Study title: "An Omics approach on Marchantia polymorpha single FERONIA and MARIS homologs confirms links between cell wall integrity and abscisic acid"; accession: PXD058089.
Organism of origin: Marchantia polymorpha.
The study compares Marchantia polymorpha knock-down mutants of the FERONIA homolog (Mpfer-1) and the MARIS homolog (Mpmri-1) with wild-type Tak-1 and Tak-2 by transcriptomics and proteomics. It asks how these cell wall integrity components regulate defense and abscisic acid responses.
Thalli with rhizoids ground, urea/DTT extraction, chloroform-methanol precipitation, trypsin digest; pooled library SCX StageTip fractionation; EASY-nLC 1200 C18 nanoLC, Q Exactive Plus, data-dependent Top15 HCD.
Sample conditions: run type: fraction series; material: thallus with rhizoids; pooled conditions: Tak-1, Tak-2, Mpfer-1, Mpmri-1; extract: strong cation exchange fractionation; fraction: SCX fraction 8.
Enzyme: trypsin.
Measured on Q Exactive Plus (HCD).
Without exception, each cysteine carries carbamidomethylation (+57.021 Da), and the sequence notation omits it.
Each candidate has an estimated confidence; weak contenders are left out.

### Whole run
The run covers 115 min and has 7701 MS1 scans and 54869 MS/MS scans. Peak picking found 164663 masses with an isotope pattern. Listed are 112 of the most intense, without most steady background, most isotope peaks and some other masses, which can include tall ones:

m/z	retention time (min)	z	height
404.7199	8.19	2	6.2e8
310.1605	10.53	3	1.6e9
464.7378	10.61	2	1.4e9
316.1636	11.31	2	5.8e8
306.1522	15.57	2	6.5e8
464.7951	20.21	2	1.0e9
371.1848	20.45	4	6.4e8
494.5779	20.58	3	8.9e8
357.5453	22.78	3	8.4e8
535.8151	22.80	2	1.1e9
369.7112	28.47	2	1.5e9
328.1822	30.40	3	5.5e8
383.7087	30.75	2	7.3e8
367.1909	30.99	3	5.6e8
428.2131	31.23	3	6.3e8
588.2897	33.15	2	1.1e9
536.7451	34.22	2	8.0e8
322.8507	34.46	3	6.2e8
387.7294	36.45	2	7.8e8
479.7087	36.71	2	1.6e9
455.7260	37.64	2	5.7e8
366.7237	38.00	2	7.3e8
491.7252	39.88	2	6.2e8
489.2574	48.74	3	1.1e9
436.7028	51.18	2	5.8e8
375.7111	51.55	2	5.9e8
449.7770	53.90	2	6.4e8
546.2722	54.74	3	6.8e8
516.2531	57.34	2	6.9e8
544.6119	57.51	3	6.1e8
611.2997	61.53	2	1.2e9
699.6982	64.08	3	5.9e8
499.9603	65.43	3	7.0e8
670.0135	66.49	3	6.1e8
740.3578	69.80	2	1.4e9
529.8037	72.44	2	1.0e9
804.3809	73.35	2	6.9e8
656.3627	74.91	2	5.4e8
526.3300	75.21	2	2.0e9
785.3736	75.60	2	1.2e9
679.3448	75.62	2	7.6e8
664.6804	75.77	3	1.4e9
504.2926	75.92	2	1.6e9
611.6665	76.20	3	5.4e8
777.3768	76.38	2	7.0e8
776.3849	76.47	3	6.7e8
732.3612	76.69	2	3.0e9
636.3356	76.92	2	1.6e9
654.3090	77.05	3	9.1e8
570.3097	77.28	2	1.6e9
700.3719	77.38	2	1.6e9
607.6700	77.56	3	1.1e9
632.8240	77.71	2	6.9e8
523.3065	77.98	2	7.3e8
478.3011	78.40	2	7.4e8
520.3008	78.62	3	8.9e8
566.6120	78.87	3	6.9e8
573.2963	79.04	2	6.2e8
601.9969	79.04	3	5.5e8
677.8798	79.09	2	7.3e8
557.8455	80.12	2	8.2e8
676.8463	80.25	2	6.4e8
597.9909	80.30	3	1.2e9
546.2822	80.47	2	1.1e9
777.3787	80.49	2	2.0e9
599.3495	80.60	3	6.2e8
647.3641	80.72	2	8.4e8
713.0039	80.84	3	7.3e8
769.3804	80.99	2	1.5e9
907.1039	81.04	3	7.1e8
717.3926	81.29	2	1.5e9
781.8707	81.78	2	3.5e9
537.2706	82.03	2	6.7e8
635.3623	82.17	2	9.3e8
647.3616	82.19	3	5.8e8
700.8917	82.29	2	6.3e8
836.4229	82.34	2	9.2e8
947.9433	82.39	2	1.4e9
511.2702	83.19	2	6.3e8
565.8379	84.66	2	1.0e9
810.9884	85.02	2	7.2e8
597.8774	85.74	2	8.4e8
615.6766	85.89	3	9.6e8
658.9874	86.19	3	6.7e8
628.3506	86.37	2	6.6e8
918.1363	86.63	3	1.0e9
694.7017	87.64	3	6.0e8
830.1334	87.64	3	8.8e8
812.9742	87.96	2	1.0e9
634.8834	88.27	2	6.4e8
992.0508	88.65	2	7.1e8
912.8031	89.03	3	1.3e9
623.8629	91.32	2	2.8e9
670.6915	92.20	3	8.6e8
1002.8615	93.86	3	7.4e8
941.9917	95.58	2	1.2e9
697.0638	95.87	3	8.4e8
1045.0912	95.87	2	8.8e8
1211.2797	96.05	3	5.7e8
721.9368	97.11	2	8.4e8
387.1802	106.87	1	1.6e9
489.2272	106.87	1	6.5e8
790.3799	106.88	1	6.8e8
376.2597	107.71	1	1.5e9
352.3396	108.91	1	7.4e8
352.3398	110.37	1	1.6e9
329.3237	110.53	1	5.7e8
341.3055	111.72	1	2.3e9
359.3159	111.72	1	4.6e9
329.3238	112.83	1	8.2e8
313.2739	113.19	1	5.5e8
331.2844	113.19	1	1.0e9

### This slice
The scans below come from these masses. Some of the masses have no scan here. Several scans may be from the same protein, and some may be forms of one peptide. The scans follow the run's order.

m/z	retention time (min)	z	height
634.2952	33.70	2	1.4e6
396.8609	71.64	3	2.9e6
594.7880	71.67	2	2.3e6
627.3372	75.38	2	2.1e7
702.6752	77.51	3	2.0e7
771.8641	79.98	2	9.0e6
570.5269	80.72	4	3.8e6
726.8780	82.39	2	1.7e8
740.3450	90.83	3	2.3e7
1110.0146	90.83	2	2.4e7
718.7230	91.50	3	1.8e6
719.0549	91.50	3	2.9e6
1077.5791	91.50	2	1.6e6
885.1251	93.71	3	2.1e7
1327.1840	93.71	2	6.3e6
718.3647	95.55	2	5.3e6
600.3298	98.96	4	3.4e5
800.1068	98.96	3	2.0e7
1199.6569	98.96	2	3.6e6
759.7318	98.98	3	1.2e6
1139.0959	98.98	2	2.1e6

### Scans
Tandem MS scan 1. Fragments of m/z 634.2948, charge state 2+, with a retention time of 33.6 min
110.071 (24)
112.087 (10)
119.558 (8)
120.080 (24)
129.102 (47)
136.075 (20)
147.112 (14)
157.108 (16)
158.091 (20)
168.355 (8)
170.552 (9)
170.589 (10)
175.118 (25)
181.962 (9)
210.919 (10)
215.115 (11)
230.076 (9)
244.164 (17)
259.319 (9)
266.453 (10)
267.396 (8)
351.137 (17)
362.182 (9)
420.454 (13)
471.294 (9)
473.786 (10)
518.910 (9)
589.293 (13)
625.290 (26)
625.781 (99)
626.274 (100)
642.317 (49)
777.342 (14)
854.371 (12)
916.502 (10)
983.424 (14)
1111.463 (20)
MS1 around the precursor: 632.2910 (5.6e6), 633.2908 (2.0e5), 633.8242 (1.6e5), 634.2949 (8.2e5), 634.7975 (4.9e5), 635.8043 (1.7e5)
Putative peptide: RQEIDSCFGR, secure
Protein: 3-hydroxyisobutyryl-CoA hydrolase (AXG93_3017s1090, A0A176WGY0)
Assigned peaks:
112.087 immonium R-NH3
120.080 immonium F
157.108 y1-H2O
158.091 y1-NH3
175.118 y1
215.115 y2-NH3
362.182 y3-NH3
625.290 prec-H2O²⁺
625.781 prec-NH3²⁺
626.274 y5
642.317 b5
854.371 y7
983.424 y8
1111.463 y9

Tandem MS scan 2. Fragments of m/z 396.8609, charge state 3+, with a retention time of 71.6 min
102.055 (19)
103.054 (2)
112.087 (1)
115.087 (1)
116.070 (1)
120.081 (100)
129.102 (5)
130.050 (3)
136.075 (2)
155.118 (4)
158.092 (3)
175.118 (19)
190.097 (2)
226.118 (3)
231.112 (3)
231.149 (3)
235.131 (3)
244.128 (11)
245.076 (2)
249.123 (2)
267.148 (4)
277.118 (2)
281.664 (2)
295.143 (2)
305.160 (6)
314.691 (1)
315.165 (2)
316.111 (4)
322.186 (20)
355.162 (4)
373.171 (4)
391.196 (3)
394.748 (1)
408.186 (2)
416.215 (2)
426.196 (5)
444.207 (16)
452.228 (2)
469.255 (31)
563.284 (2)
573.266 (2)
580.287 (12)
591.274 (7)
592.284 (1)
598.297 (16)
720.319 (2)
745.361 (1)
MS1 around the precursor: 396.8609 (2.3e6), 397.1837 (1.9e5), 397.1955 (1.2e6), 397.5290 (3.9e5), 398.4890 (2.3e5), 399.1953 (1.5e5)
Putative peptide: KDEAFEFFR, secure
Protein: 3-hydroxyisobutyryl-CoA hydrolase (AXG93_3017s1090, A0A176WGY0)
Assigned peaks:
102.055 immonium E
112.087 immonium R-NH3
120.081 immonium F
158.092 y1-NH3
175.118 y1
226.118 b2-H2O
235.131 y3²⁺
244.128 b2
245.076 internal DE
249.123 internal FE-CO
267.148 internal FF-CO
277.118 internal FE
295.143 internal FF
305.160 y2-NH3
316.111 internal DEA
322.186 y2
355.162 b3-H2O
373.171 b3
416.215 a4
426.196 b4-H2O
444.207 b4
452.228 y3-NH3
469.255 y3
563.284 a5
573.266 b5-H2O
580.287 y4-H2O
591.274 b5
598.297 y4
720.319 b6
745.361 y5

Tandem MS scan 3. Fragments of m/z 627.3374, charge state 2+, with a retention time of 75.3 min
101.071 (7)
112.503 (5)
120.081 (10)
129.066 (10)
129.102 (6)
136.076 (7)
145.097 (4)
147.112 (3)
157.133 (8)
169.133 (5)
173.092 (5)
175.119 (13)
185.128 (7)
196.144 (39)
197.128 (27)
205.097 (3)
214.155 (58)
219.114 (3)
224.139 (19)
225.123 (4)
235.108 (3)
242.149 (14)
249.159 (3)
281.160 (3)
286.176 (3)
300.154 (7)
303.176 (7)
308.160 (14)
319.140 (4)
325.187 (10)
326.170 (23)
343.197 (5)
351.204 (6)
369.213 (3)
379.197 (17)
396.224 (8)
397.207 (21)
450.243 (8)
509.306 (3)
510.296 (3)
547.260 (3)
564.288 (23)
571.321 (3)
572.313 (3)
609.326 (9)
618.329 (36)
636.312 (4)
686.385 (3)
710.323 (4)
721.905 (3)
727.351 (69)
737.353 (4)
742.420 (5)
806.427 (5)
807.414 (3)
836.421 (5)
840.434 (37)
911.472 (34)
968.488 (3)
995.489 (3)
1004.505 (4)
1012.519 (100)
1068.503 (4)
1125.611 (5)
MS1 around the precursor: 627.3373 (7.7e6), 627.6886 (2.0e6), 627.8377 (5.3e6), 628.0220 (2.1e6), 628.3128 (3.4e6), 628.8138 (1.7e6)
Putative peptide: QITALYNFGAR, secure
Protein: GDSL esterase/lipase (Mp_1g06380, A0AAF6AM57)
Assigned peaks:
101.071 a1
120.081 immonium F
129.066 internal GA
136.076 immonium Y
145.097 internal TA-CO
157.133 internal AL-CO
173.092 internal TA
175.119 y1
185.128 internal AL
205.097 internal FG
214.155 a2
224.139 b2-H2O
225.123 b2-NH3
242.149 b2
286.176 internal ITA
303.176 y3
319.140 internal NFG
325.187 b3-H2O
326.170 b3-NH3
343.197 b3
396.224 b4-H2O
397.207 b4-NH3
450.243 y4
509.306 b5-H2O
510.296 b5-NH3
547.260 y5-NH3
564.288 y5
618.329 prec-H2O²⁺
710.323 y6-NH3
727.351 y6
840.434 y7
911.472 y8
995.489 y9-NH3
1012.519 y9
1125.611 y10

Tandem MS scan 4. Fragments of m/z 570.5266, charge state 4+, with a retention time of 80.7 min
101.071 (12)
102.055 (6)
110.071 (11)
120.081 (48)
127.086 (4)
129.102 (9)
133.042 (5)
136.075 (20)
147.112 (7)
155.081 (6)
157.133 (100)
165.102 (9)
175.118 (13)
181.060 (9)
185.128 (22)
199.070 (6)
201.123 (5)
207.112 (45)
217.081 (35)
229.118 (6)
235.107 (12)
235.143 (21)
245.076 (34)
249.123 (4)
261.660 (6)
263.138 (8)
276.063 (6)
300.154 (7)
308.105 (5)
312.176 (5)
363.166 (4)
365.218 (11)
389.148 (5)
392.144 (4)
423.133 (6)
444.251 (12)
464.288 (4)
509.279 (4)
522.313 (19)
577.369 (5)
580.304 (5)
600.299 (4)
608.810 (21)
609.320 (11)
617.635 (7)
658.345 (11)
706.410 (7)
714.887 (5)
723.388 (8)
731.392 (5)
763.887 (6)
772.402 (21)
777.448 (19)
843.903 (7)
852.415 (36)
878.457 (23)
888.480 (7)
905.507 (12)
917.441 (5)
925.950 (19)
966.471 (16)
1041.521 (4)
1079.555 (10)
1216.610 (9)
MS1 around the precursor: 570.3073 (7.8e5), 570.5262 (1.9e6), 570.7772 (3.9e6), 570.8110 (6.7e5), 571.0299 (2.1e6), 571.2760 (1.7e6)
Putative peptide: AIDEFCDIVHLNENSPLHR, secure
Protein: 3-hydroxyisobutyryl-CoA hydrolase (AXG93_3017s1090, A0A176WGY0)
Assigned peaks:
102.055 immonium E
110.071 immonium H
120.081 immonium F
133.042 immonium C(cam)
157.133 a2
175.118 y1
185.128 b2
201.123 internal ID-CO
217.081 internal DE-CO
229.118 internal ID
245.076 internal DE
261.660 y4²⁺
276.063 internal CD
300.154 b3
308.105 internal FC
312.176 y2
389.148 internal CDI
392.144 internal DEF
423.133 internal FCD
522.313 y4
600.299 y10-NH3²⁺
608.810 y10²⁺
617.635 y15³⁺
658.345 y11²⁺
714.887 y12²⁺
723.388 y6
763.887 y13-NH3²⁺
772.402 y13²⁺
843.903 y14-NH3²⁺
917.441 y15-NH3²⁺
925.950 y15²⁺
966.471 y8
1079.555 y9
1216.610 y10

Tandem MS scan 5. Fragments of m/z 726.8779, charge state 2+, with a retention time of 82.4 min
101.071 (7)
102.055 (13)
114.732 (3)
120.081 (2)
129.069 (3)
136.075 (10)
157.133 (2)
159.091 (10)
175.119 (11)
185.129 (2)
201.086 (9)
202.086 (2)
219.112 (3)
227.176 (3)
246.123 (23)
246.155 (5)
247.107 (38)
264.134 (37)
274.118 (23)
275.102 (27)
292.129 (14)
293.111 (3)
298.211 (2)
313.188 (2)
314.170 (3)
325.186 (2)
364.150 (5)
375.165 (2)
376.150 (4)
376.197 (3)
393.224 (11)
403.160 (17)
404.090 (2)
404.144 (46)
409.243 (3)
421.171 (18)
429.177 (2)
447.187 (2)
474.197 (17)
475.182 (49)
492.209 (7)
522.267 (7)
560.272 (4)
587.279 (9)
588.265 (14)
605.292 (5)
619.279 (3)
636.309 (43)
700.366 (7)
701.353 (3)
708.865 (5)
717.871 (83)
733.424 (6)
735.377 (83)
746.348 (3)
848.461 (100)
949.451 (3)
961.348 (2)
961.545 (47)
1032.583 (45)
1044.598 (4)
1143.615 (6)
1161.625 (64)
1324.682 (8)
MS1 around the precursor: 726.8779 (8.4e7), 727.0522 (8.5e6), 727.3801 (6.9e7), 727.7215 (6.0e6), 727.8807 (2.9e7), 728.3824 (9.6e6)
Putative peptide: QYEALLVNEFAR, secure
Protein: GDSL esterase/lipase (Mp_1g06380, A0AAF6AM57)
Assigned peaks:
101.071 a1
102.055 immonium E
120.081 immonium F
136.075 immonium Y
157.133 internal AL-CO
175.119 y1
185.129 internal AL
201.086 internal EA
219.112 internal FA
227.176 internal LL
246.155 y2
264.134 a2
274.118 b2-H2O
275.102 b2-NH3
292.129 b2
293.111 internal YE
298.211 internal ALL
314.170 internal EAL
364.150 internal YEA
376.197 y3-NH3
393.224 y3
403.160 b3-H2O
404.144 b3-NH3
421.171 b3
474.197 b4-H2O
475.182 b4-NH3
492.209 b4
522.267 y4
587.279 b5-H2O
588.265 b5-NH3
605.292 b5
619.279 y5-NH3
636.309 y5
700.366 b6-H2O
701.353 b6-NH3
717.871 prec-H2O²⁺
735.377 y6
848.461 y7
961.545 y8
1032.583 y9
1143.615 y10-H2O
1161.625 y10
1324.682 y11

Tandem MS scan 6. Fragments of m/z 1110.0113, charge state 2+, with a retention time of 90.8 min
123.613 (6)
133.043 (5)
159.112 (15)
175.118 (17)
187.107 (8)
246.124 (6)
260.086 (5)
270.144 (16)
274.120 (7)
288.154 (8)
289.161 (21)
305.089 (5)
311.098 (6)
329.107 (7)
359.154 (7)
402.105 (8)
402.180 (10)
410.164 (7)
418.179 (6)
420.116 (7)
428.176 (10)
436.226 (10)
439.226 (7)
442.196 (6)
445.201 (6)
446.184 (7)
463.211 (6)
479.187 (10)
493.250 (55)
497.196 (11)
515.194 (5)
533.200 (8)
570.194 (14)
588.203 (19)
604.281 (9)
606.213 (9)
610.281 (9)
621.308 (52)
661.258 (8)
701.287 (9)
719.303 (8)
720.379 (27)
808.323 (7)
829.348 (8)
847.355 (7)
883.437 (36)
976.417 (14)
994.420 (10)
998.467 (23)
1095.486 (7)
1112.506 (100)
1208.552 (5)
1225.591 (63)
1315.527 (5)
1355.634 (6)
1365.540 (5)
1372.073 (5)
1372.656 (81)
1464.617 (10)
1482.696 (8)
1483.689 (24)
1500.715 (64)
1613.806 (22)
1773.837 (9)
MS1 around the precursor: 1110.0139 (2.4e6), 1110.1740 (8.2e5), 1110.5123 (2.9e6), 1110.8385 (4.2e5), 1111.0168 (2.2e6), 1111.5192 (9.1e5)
Putative peptide: SVDGSCIQFINDYVQGFNR, secure
Protein: GDSL esterase/lipase (Mp_1g06380, A0AAF6AM57)
Assigned peaks:
133.043 immonium C(cam)
159.112 a2
175.118 y1
187.107 b2
246.124 internal CI-CO
260.086 internal DGS
274.120 internal CI
289.161 y2
305.089 internal GSC
359.154 b4
402.180 internal CIQ
420.116 internal DGSC
428.176 b5-H2O
436.226 y3
446.184 b5
493.250 y4
588.203 b6-H2O
604.281 y5-NH3
606.213 b6
621.308 y5
701.287 b7-H2O
719.303 b7
720.379 y6
829.348 b8-H2O
847.355 b8
883.437 y7
976.417 b9-H2O
994.420 b9
998.467 y8
1095.486 y9-NH3
1112.506 y9
1208.552 y10-NH3
1225.591 y10
1355.634 y11-NH3
1372.656 y11
1482.696 y12-H2O
1483.689 y12-NH3
1500.715 y12
1613.806 y13
1773.837 y14

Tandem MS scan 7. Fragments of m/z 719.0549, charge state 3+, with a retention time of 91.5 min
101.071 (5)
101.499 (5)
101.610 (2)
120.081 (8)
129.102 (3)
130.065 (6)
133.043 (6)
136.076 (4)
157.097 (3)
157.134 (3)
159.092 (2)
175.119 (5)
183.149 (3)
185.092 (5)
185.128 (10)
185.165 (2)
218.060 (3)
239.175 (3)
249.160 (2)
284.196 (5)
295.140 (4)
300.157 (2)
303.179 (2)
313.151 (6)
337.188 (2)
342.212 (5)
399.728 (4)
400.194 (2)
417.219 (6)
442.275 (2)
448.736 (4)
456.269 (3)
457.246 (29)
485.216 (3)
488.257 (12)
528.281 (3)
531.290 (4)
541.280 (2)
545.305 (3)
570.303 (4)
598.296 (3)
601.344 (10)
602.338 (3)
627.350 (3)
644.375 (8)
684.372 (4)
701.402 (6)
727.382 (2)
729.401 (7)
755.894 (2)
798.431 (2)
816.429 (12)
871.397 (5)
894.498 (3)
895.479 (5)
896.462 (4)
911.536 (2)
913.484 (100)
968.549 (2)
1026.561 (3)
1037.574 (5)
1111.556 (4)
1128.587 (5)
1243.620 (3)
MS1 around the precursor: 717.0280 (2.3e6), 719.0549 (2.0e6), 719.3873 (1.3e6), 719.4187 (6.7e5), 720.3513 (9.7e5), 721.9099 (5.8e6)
Putative peptide: IAVFNVGPLGCIPSQLANQR selected as M+1, secure
Protein: GDSL esterase/lipase (Mp_1g06380, A0AAF6AM57)
Assigned peaks:
101.071 immonium Q
120.081 immonium F
129.102 internal VG-CO
133.043 immonium C(cam)
157.097 internal VG
157.134 a2
175.119 y1
185.092 internal PS
185.128 b2
218.060 internal GC
284.196 b3
295.140 internal PSQ-H2O
303.179 y2
313.151 internal PSQ
400.194 y3-NH3
417.219 y3
448.736 y8-NH3²⁺
457.246 y8²⁺
488.257 y4
528.281 b5-NH3
541.280 internal PLGCI
545.305 b5
601.344 y5
627.350 b6-NH3
644.375 b6
684.372 b7-NH3
701.402 b7
727.382 y13²⁺
729.401 y6
755.894 y14²⁺
816.429 y7
894.498 b9-NH3
895.479 y8-H2O
896.462 y8-NH3
911.536 b9
913.484 y8
968.549 b10
1026.561 y9
1111.556 b11-NH3
1128.587 b11
1243.620 y11

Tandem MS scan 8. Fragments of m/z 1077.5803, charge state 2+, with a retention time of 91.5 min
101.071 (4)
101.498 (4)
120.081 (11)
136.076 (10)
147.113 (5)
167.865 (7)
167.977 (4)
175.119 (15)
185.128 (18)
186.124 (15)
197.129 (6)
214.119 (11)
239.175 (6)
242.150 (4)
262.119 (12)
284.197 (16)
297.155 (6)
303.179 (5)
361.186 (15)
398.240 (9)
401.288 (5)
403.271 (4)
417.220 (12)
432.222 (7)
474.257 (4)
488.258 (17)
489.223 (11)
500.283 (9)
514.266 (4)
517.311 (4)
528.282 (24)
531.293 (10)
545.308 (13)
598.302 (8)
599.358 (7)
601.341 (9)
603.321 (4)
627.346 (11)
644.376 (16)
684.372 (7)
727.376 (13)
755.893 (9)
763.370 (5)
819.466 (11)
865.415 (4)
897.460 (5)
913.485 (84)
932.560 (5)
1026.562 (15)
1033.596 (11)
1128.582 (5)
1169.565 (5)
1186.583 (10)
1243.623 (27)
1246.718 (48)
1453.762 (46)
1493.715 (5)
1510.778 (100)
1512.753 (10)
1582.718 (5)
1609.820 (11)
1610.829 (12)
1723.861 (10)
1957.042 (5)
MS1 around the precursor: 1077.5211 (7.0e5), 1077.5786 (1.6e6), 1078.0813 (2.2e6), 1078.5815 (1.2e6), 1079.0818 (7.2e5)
Putative peptide: IAVFNVGPLGCIPSQLANQR, secure
Protein: GDSL esterase/lipase (Mp_1g06380, A0AAF6AM57)
Assigned peaks:
101.071 immonium Q
120.081 immonium F
175.119 y1
185.128 b2
186.124 internal NV-CO
214.119 internal NV
242.150 internal QL
262.119 internal FN
284.197 b3
303.179 y2
361.186 internal VFN
417.220 y3
432.222 internal AVFN
488.258 y4
517.311 a5
528.282 b5-NH3
545.308 b5
601.341 y5
627.346 b6-NH3
644.376 b6
684.372 b7-NH3
727.376 y13²⁺
755.893 y14²⁺
913.485 y8
1026.562 y9
1128.582 b11
1169.565 y10-NH3
1186.583 y10
1243.623 y11
1453.762 y13
1510.778 y14

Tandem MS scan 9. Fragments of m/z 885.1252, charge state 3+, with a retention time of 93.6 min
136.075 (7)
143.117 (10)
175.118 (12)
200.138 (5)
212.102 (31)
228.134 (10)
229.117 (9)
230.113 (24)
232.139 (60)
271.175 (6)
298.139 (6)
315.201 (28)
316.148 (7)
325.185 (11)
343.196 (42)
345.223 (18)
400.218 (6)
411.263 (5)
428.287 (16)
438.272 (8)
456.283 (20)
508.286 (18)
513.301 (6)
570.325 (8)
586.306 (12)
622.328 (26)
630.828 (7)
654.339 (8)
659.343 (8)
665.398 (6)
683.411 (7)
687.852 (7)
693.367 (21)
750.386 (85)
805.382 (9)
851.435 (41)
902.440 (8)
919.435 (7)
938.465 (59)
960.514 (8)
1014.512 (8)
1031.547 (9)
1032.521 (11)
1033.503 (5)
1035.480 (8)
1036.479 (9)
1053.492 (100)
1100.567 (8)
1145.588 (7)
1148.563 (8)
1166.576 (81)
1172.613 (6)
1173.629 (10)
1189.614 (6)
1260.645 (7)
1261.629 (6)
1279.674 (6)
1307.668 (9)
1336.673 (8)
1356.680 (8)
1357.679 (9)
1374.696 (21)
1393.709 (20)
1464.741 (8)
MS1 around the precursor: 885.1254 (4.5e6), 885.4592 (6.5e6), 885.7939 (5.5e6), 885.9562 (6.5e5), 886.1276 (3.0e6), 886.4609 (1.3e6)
Putative peptide: GTAILGGLNYASAAGGILDSTGANYIGR, secure
Protein: GDSL esterase/lipase (Mp_1g06380, A0AAF6AM57)
Assigned peaks:
136.075 immonium Y
175.118 y1
200.138 internal LN-CO
212.102 b3-H2O
228.134 internal LN
229.117 internal LD
230.113 b3
232.139 y2
298.139 internal LDS-H2O
315.201 a4
316.148 internal LDS
325.185 b4-H2O
343.196 b4
345.223 y3
428.287 a5
438.272 b5-H2O
456.283 b5
508.286 y4
513.301 b6
570.325 b7
622.328 y5
665.398 b8-H2O
683.411 b8
693.367 y6
750.386 y7
851.435 y8
938.465 y9
960.514 b10
1031.547 b11
1035.480 y10-H2O
1036.479 y10-H2O isotope
1053.492 y10
1100.567 b12-H2O
1148.563 y11-H2O
1166.576 y11
1189.614 b13
1260.645 b14
1336.673 y13
1356.680 b16-H2O
1357.679 b16-NH3
1374.696 b16
1393.709 y14
1464.741 y15

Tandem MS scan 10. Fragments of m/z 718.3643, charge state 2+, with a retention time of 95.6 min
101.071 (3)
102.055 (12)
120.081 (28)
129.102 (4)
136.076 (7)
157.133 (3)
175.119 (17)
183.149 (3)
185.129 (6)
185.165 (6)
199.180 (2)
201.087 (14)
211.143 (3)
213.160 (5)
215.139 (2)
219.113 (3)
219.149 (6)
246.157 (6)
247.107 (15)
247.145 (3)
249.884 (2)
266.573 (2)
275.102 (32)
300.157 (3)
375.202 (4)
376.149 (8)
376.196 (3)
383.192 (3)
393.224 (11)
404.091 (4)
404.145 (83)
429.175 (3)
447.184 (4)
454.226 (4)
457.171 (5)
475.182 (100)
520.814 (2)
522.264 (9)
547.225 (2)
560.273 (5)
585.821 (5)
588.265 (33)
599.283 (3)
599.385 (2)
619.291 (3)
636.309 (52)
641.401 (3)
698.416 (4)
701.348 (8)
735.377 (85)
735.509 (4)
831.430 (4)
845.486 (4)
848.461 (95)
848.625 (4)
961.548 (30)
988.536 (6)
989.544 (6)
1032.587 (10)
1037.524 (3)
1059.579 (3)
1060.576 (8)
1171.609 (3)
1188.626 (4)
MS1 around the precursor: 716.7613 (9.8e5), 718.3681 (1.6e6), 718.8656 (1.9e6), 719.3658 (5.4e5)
Relative to scan 5, the neutral mass is about 17.03 Da lighter. Shared peaks include scan 5's y2, y3, y4, y5, y6, y7, y8 and y9. Moved by the same mass: that scan's b2 to 275.102, b3 to 404.145, b4 to 475.182, b5 to 588.265.
Putative peptide: [-17.0265]-QYEALLVNEFAR, secure
Protein: GDSL esterase/lipase (Mp_1g06380, A0AAF6AM57)
Assigned peaks:
101.071 immonium Q
102.055 immonium E
120.081 immonium F
136.076 immonium Y
157.133 internal AL-CO
175.119 y1
185.129 internal AL
185.165 internal LV-CO
201.087 internal EA
213.160 internal LV
219.113 internal FA
246.157 y2
247.107 a2
275.102 b2
376.149 a3
376.196 y3-NH3
393.224 y3
404.145 b3
447.184 a4
457.171 b4-H2O
475.182 b4
522.264 y4
560.273 a5
588.265 b5
636.309 y5
701.348 b6
735.377 y6
831.430 y7-NH3
848.461 y7
961.548 y8
1032.587 y9

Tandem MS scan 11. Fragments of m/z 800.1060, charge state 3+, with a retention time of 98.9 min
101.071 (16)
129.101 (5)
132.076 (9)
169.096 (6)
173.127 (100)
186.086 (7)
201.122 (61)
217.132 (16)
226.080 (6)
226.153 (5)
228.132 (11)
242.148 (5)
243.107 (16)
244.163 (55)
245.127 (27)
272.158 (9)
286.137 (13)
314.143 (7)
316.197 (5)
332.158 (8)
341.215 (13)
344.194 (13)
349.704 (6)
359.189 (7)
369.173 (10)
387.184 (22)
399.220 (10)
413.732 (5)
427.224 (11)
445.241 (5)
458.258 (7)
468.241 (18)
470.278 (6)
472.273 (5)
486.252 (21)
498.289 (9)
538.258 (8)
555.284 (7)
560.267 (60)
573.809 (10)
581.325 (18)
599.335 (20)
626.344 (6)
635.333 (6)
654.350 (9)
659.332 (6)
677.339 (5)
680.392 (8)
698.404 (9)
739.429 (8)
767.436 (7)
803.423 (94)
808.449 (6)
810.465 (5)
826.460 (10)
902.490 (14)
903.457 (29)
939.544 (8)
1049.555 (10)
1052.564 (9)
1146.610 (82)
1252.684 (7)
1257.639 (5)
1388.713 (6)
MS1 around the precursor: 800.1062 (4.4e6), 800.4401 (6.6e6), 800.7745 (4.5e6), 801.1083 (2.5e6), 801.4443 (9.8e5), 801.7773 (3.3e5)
Putative peptide: TVADVIVQLANQPFVPAYLDPK, secure
Protein: GDSL esterase/lipase (Mp_1g06380, A0AAF6AM57)
Assigned peaks:
101.071 immonium Q
129.101 y1-H2O
169.096 internal PA
173.127 a2
186.086 internal AN
201.122 b2
217.132 internal PF-CO
226.153 y2-H2O
228.132 internal VQ
242.148 internal QL
243.107 internal NQ
244.163 y2
245.127 internal PF
272.158 b3
286.137 internal VAD
314.143 internal ANQ
332.158 internal PAY
341.215 internal IVQ
344.194 internal PFV
359.189 y3
369.173 b4-H2O
387.184 b4
399.220 internal ADVI
427.224 internal QLAN
445.241 internal PAYL
458.258 a5
468.241 b5-H2O
472.273 y4
486.252 b5
560.267 internal PAYLD
573.809 y10²⁺
581.325 b6-H2O
599.335 b6
635.333 y5
680.392 b7-H2O
698.404 b7
803.423 y7
808.449 b8-H2O
826.460 b8
902.490 y8
939.544 b9
1049.555 y9
1146.610 y10
1252.684 b12
1257.639 y11-NH3
1388.713 y12

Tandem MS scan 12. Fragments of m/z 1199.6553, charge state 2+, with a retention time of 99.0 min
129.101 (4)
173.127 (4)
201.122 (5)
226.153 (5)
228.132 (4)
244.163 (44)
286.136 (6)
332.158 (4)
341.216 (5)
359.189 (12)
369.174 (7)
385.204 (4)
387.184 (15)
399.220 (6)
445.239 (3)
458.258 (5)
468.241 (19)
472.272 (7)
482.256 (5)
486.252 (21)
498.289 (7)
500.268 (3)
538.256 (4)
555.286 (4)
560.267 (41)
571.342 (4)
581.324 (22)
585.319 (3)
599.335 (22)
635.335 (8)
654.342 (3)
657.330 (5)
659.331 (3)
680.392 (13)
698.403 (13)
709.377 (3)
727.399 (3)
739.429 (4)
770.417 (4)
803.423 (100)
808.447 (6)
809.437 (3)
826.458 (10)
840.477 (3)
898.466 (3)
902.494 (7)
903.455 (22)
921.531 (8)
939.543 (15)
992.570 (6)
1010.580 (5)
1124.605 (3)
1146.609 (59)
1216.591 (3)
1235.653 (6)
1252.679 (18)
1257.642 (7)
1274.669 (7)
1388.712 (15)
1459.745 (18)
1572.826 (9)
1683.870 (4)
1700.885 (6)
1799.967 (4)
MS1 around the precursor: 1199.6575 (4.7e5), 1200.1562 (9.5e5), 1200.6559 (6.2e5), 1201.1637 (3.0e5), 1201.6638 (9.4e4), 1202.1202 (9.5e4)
Same neutral mass as scan 11, in a different charge state and at about the same time. The peaks in common include scan 11's y2, y3, y4, y5, y7, y8, y10 and y12.
Putative peptide: TVADVIVQLANQPFVPAYLDPK, secure
Protein: GDSL esterase/lipase (Mp_1g06380, A0AAF6AM57)
Assigned peaks:
129.101 y1-H2O
173.127 a2
201.122 b2
226.153 y2-H2O
228.132 internal VQ
244.163 y2
286.136 internal VAD
332.158 internal PAY
341.216 internal IVQ
359.189 y3
369.174 b4-H2O
385.204 internal VADV
387.184 b4
399.220 internal ADVI
445.239 internal PAYL
458.258 a5
468.241 b5-H2O
472.272 y4
486.252 b5
560.267 internal PAYLD
571.342 a6
581.324 b6-H2O
599.335 b6
635.335 y5
680.392 b7-H2O
698.403 b7
803.423 y7
808.447 b8-H2O
809.437 b8-NH3
826.458 b8
902.494 y8
921.531 b9-H2O
939.543 b9
992.570 b10-H2O
1010.580 b10
1146.609 y10
1235.653 b12-NH3
1252.679 b12
1257.642 y11-NH3
1274.669 y11
1388.712 y12
1459.745 y13
1572.826 y14
1683.870 y15-NH3
1700.885 y15
1799.967 y16

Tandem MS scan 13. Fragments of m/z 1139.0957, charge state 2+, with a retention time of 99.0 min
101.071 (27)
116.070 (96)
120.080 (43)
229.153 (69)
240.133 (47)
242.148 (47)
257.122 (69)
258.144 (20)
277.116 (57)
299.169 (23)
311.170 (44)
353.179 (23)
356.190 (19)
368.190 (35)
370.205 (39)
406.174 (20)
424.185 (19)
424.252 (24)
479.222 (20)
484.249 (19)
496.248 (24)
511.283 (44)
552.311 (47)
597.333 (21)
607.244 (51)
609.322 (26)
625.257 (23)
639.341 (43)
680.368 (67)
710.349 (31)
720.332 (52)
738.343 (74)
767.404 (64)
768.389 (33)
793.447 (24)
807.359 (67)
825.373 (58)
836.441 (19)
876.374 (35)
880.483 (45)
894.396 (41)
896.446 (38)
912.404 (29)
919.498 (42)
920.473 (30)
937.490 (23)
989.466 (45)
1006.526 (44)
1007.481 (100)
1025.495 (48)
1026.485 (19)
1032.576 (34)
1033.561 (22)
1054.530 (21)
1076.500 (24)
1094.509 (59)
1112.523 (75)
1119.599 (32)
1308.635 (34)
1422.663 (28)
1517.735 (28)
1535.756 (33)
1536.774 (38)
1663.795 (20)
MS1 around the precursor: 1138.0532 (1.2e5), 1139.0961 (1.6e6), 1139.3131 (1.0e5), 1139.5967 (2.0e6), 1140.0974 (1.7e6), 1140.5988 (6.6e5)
Putative peptide: EFFSGGLSSISPVNIQQLGSLP, secure
Protein: GDSL esterase/lipase (Mp_1g06380, A0AAF6AM57)
Assigned peaks:
101.071 immonium Q
116.070 y1
120.080 immonium F
229.153 y2
240.133 internal GLS-H2O
242.148 internal IQ
257.122 internal QQ
258.144 internal GLS
277.116 b2
299.169 internal QLG
311.170 internal PVN
356.190 internal NIQ
370.205 internal IQQ
406.174 b3-H2O
424.185 b3
424.252 internal PVNI
484.249 internal NIQQ
552.311 internal PVNIQ
607.244 b6-H2O
625.257 b6
680.368 internal PVNIQQ
710.349 a7
720.332 b7-H2O
738.343 b7
807.359 b8-H2O
825.373 b8
894.396 b9-H2O
912.404 b9
1007.481 b10-H2O
1025.495 b10
1094.509 b11-H2O
1112.523 b11
1308.635 b13
1422.663 b14
1517.735 b15-H2O
1535.756 b15

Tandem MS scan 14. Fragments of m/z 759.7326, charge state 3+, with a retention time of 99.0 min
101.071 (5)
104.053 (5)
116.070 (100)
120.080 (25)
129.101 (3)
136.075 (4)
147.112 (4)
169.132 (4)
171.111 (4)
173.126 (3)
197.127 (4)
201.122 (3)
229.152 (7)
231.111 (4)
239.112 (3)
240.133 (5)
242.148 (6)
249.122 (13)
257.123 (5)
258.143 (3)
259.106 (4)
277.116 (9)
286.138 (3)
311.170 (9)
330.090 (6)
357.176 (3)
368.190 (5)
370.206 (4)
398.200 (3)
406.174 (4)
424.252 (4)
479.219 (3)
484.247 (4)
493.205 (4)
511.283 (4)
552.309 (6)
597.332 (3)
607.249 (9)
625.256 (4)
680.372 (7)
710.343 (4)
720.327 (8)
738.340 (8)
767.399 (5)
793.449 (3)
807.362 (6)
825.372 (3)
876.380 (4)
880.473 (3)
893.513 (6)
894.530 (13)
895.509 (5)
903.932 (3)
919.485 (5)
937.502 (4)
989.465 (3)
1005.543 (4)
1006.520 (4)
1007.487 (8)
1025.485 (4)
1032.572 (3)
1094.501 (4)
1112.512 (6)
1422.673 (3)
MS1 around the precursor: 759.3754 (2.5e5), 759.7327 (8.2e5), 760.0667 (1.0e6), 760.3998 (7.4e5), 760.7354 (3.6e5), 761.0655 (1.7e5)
Same neutral mass as scan 13, in a different charge state and at about the same time. Shared peaks include scan 13's b6, b7, b8, b10, b11, b14, y1 and y2.
Putative peptide: EFFSGGLSSISPVNIQQLGSLP, probable
Protein: GDSL esterase/lipase (Mp_1g06380, A0AAF6AM57)
Assigned peaks:
101.071 immonium Q
116.070 y1
120.080 immonium F
169.132 internal PV-CO
171.111 internal GL
173.126 internal LS-CO
197.127 internal PV
201.122 internal LS
229.152 y2
240.133 internal GLS-H2O
242.148 internal IQ
249.122 a2
257.123 internal QQ
258.143 internal GLS
259.106 b2-H2O
277.116 b2
311.170 internal PVN
370.206 internal IQQ
398.200 internal SPVN
406.174 b3-H2O
424.252 internal PVNI
484.247 internal NIQQ
493.205 b4-H2O
552.309 internal PVNIQ
607.249 b6-H2O
625.256 b6
680.372 internal PVNIQQ
710.343 a7
720.327 b7-H2O
738.340 b7
807.362 b8-H2O
825.372 b8
1025.485 b10
1094.501 b11-H2O
1112.512 b11
1422.673 b14

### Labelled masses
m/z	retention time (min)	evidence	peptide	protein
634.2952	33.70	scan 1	RQEIDSCFGR	3-hydroxyisobutyryl-CoA hydrolase (A0A176WGY0)
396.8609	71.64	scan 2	KDEAFEFFR	3-hydroxyisobutyryl-CoA hydrolase (A0A176WGY0)
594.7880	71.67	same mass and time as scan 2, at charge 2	KDEAFEFFR	3-hydroxyisobutyryl-CoA hydrolase (A0A176WGY0)
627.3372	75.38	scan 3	QITALYNFGAR	GDSL esterase/lipase (A0AAF6AM57)
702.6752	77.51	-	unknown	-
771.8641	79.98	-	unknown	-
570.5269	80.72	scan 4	AIDEFCDIVHLNENSPLHR	3-hydroxyisobutyryl-CoA hydrolase (A0A176WGY0)
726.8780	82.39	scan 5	QYEALLVNEFAR	GDSL esterase/lipase (A0AAF6AM57)
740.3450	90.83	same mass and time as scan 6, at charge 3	SVDGSCIQFINDYVQGFNR	GDSL esterase/lipase (A0AAF6AM57)
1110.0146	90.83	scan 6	SVDGSCIQFINDYVQGFNR	GDSL esterase/lipase (A0AAF6AM57)
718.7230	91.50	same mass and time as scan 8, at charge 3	IAVFNVGPLGCIPSQLANQR	GDSL esterase/lipase (A0AAF6AM57)
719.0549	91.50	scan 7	IAVFNVGPLGCIPSQLANQR selected as M+1	GDSL esterase/lipase (A0AAF6AM57)
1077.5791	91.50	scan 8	IAVFNVGPLGCIPSQLANQR	GDSL esterase/lipase (A0AAF6AM57)
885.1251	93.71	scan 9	GTAILGGLNYASAAGGILDSTGANYIGR	GDSL esterase/lipase (A0AAF6AM57)
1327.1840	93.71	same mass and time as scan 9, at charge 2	GTAILGGLNYASAAGGILDSTGANYIGR	GDSL esterase/lipase (A0AAF6AM57)
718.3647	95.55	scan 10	[-17.0265]-QYEALLVNEFAR	GDSL esterase/lipase (A0AAF6AM57)
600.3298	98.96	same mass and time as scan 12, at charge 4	TVADVIVQLANQPFVPAYLDPK	GDSL esterase/lipase (A0AAF6AM57)
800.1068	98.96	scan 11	TVADVIVQLANQPFVPAYLDPK	GDSL esterase/lipase (A0AAF6AM57)
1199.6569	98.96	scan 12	TVADVIVQLANQPFVPAYLDPK	GDSL esterase/lipase (A0AAF6AM57)
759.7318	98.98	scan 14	EFFSGGLSSISPVNIQQLGSLP	GDSL esterase/lipase (A0AAF6AM57)
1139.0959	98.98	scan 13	EFFSGGLSSISPVNIQQLGSLP	GDSL esterase/lipase (A0AAF6AM57)

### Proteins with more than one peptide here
- Scans 1, 2 and 4: 3 peptides of 3-hydroxyisobutyryl-CoA hydrolase (AXG93_3017s1090, A0A176WGY0). These scans cover residues 105-113 and 237-265 of its 403 residues.
- Scans 3, 5, 6, 7, 8, 9, 10, 11, 12, 13 and 14: 7 peptides of GDSL esterase/lipase (Mp_1g06380, A0AAF6AM57). These scans cover residues 87-108, 111-138, 201-223, 225-263 and 353-374 of its 374 residues.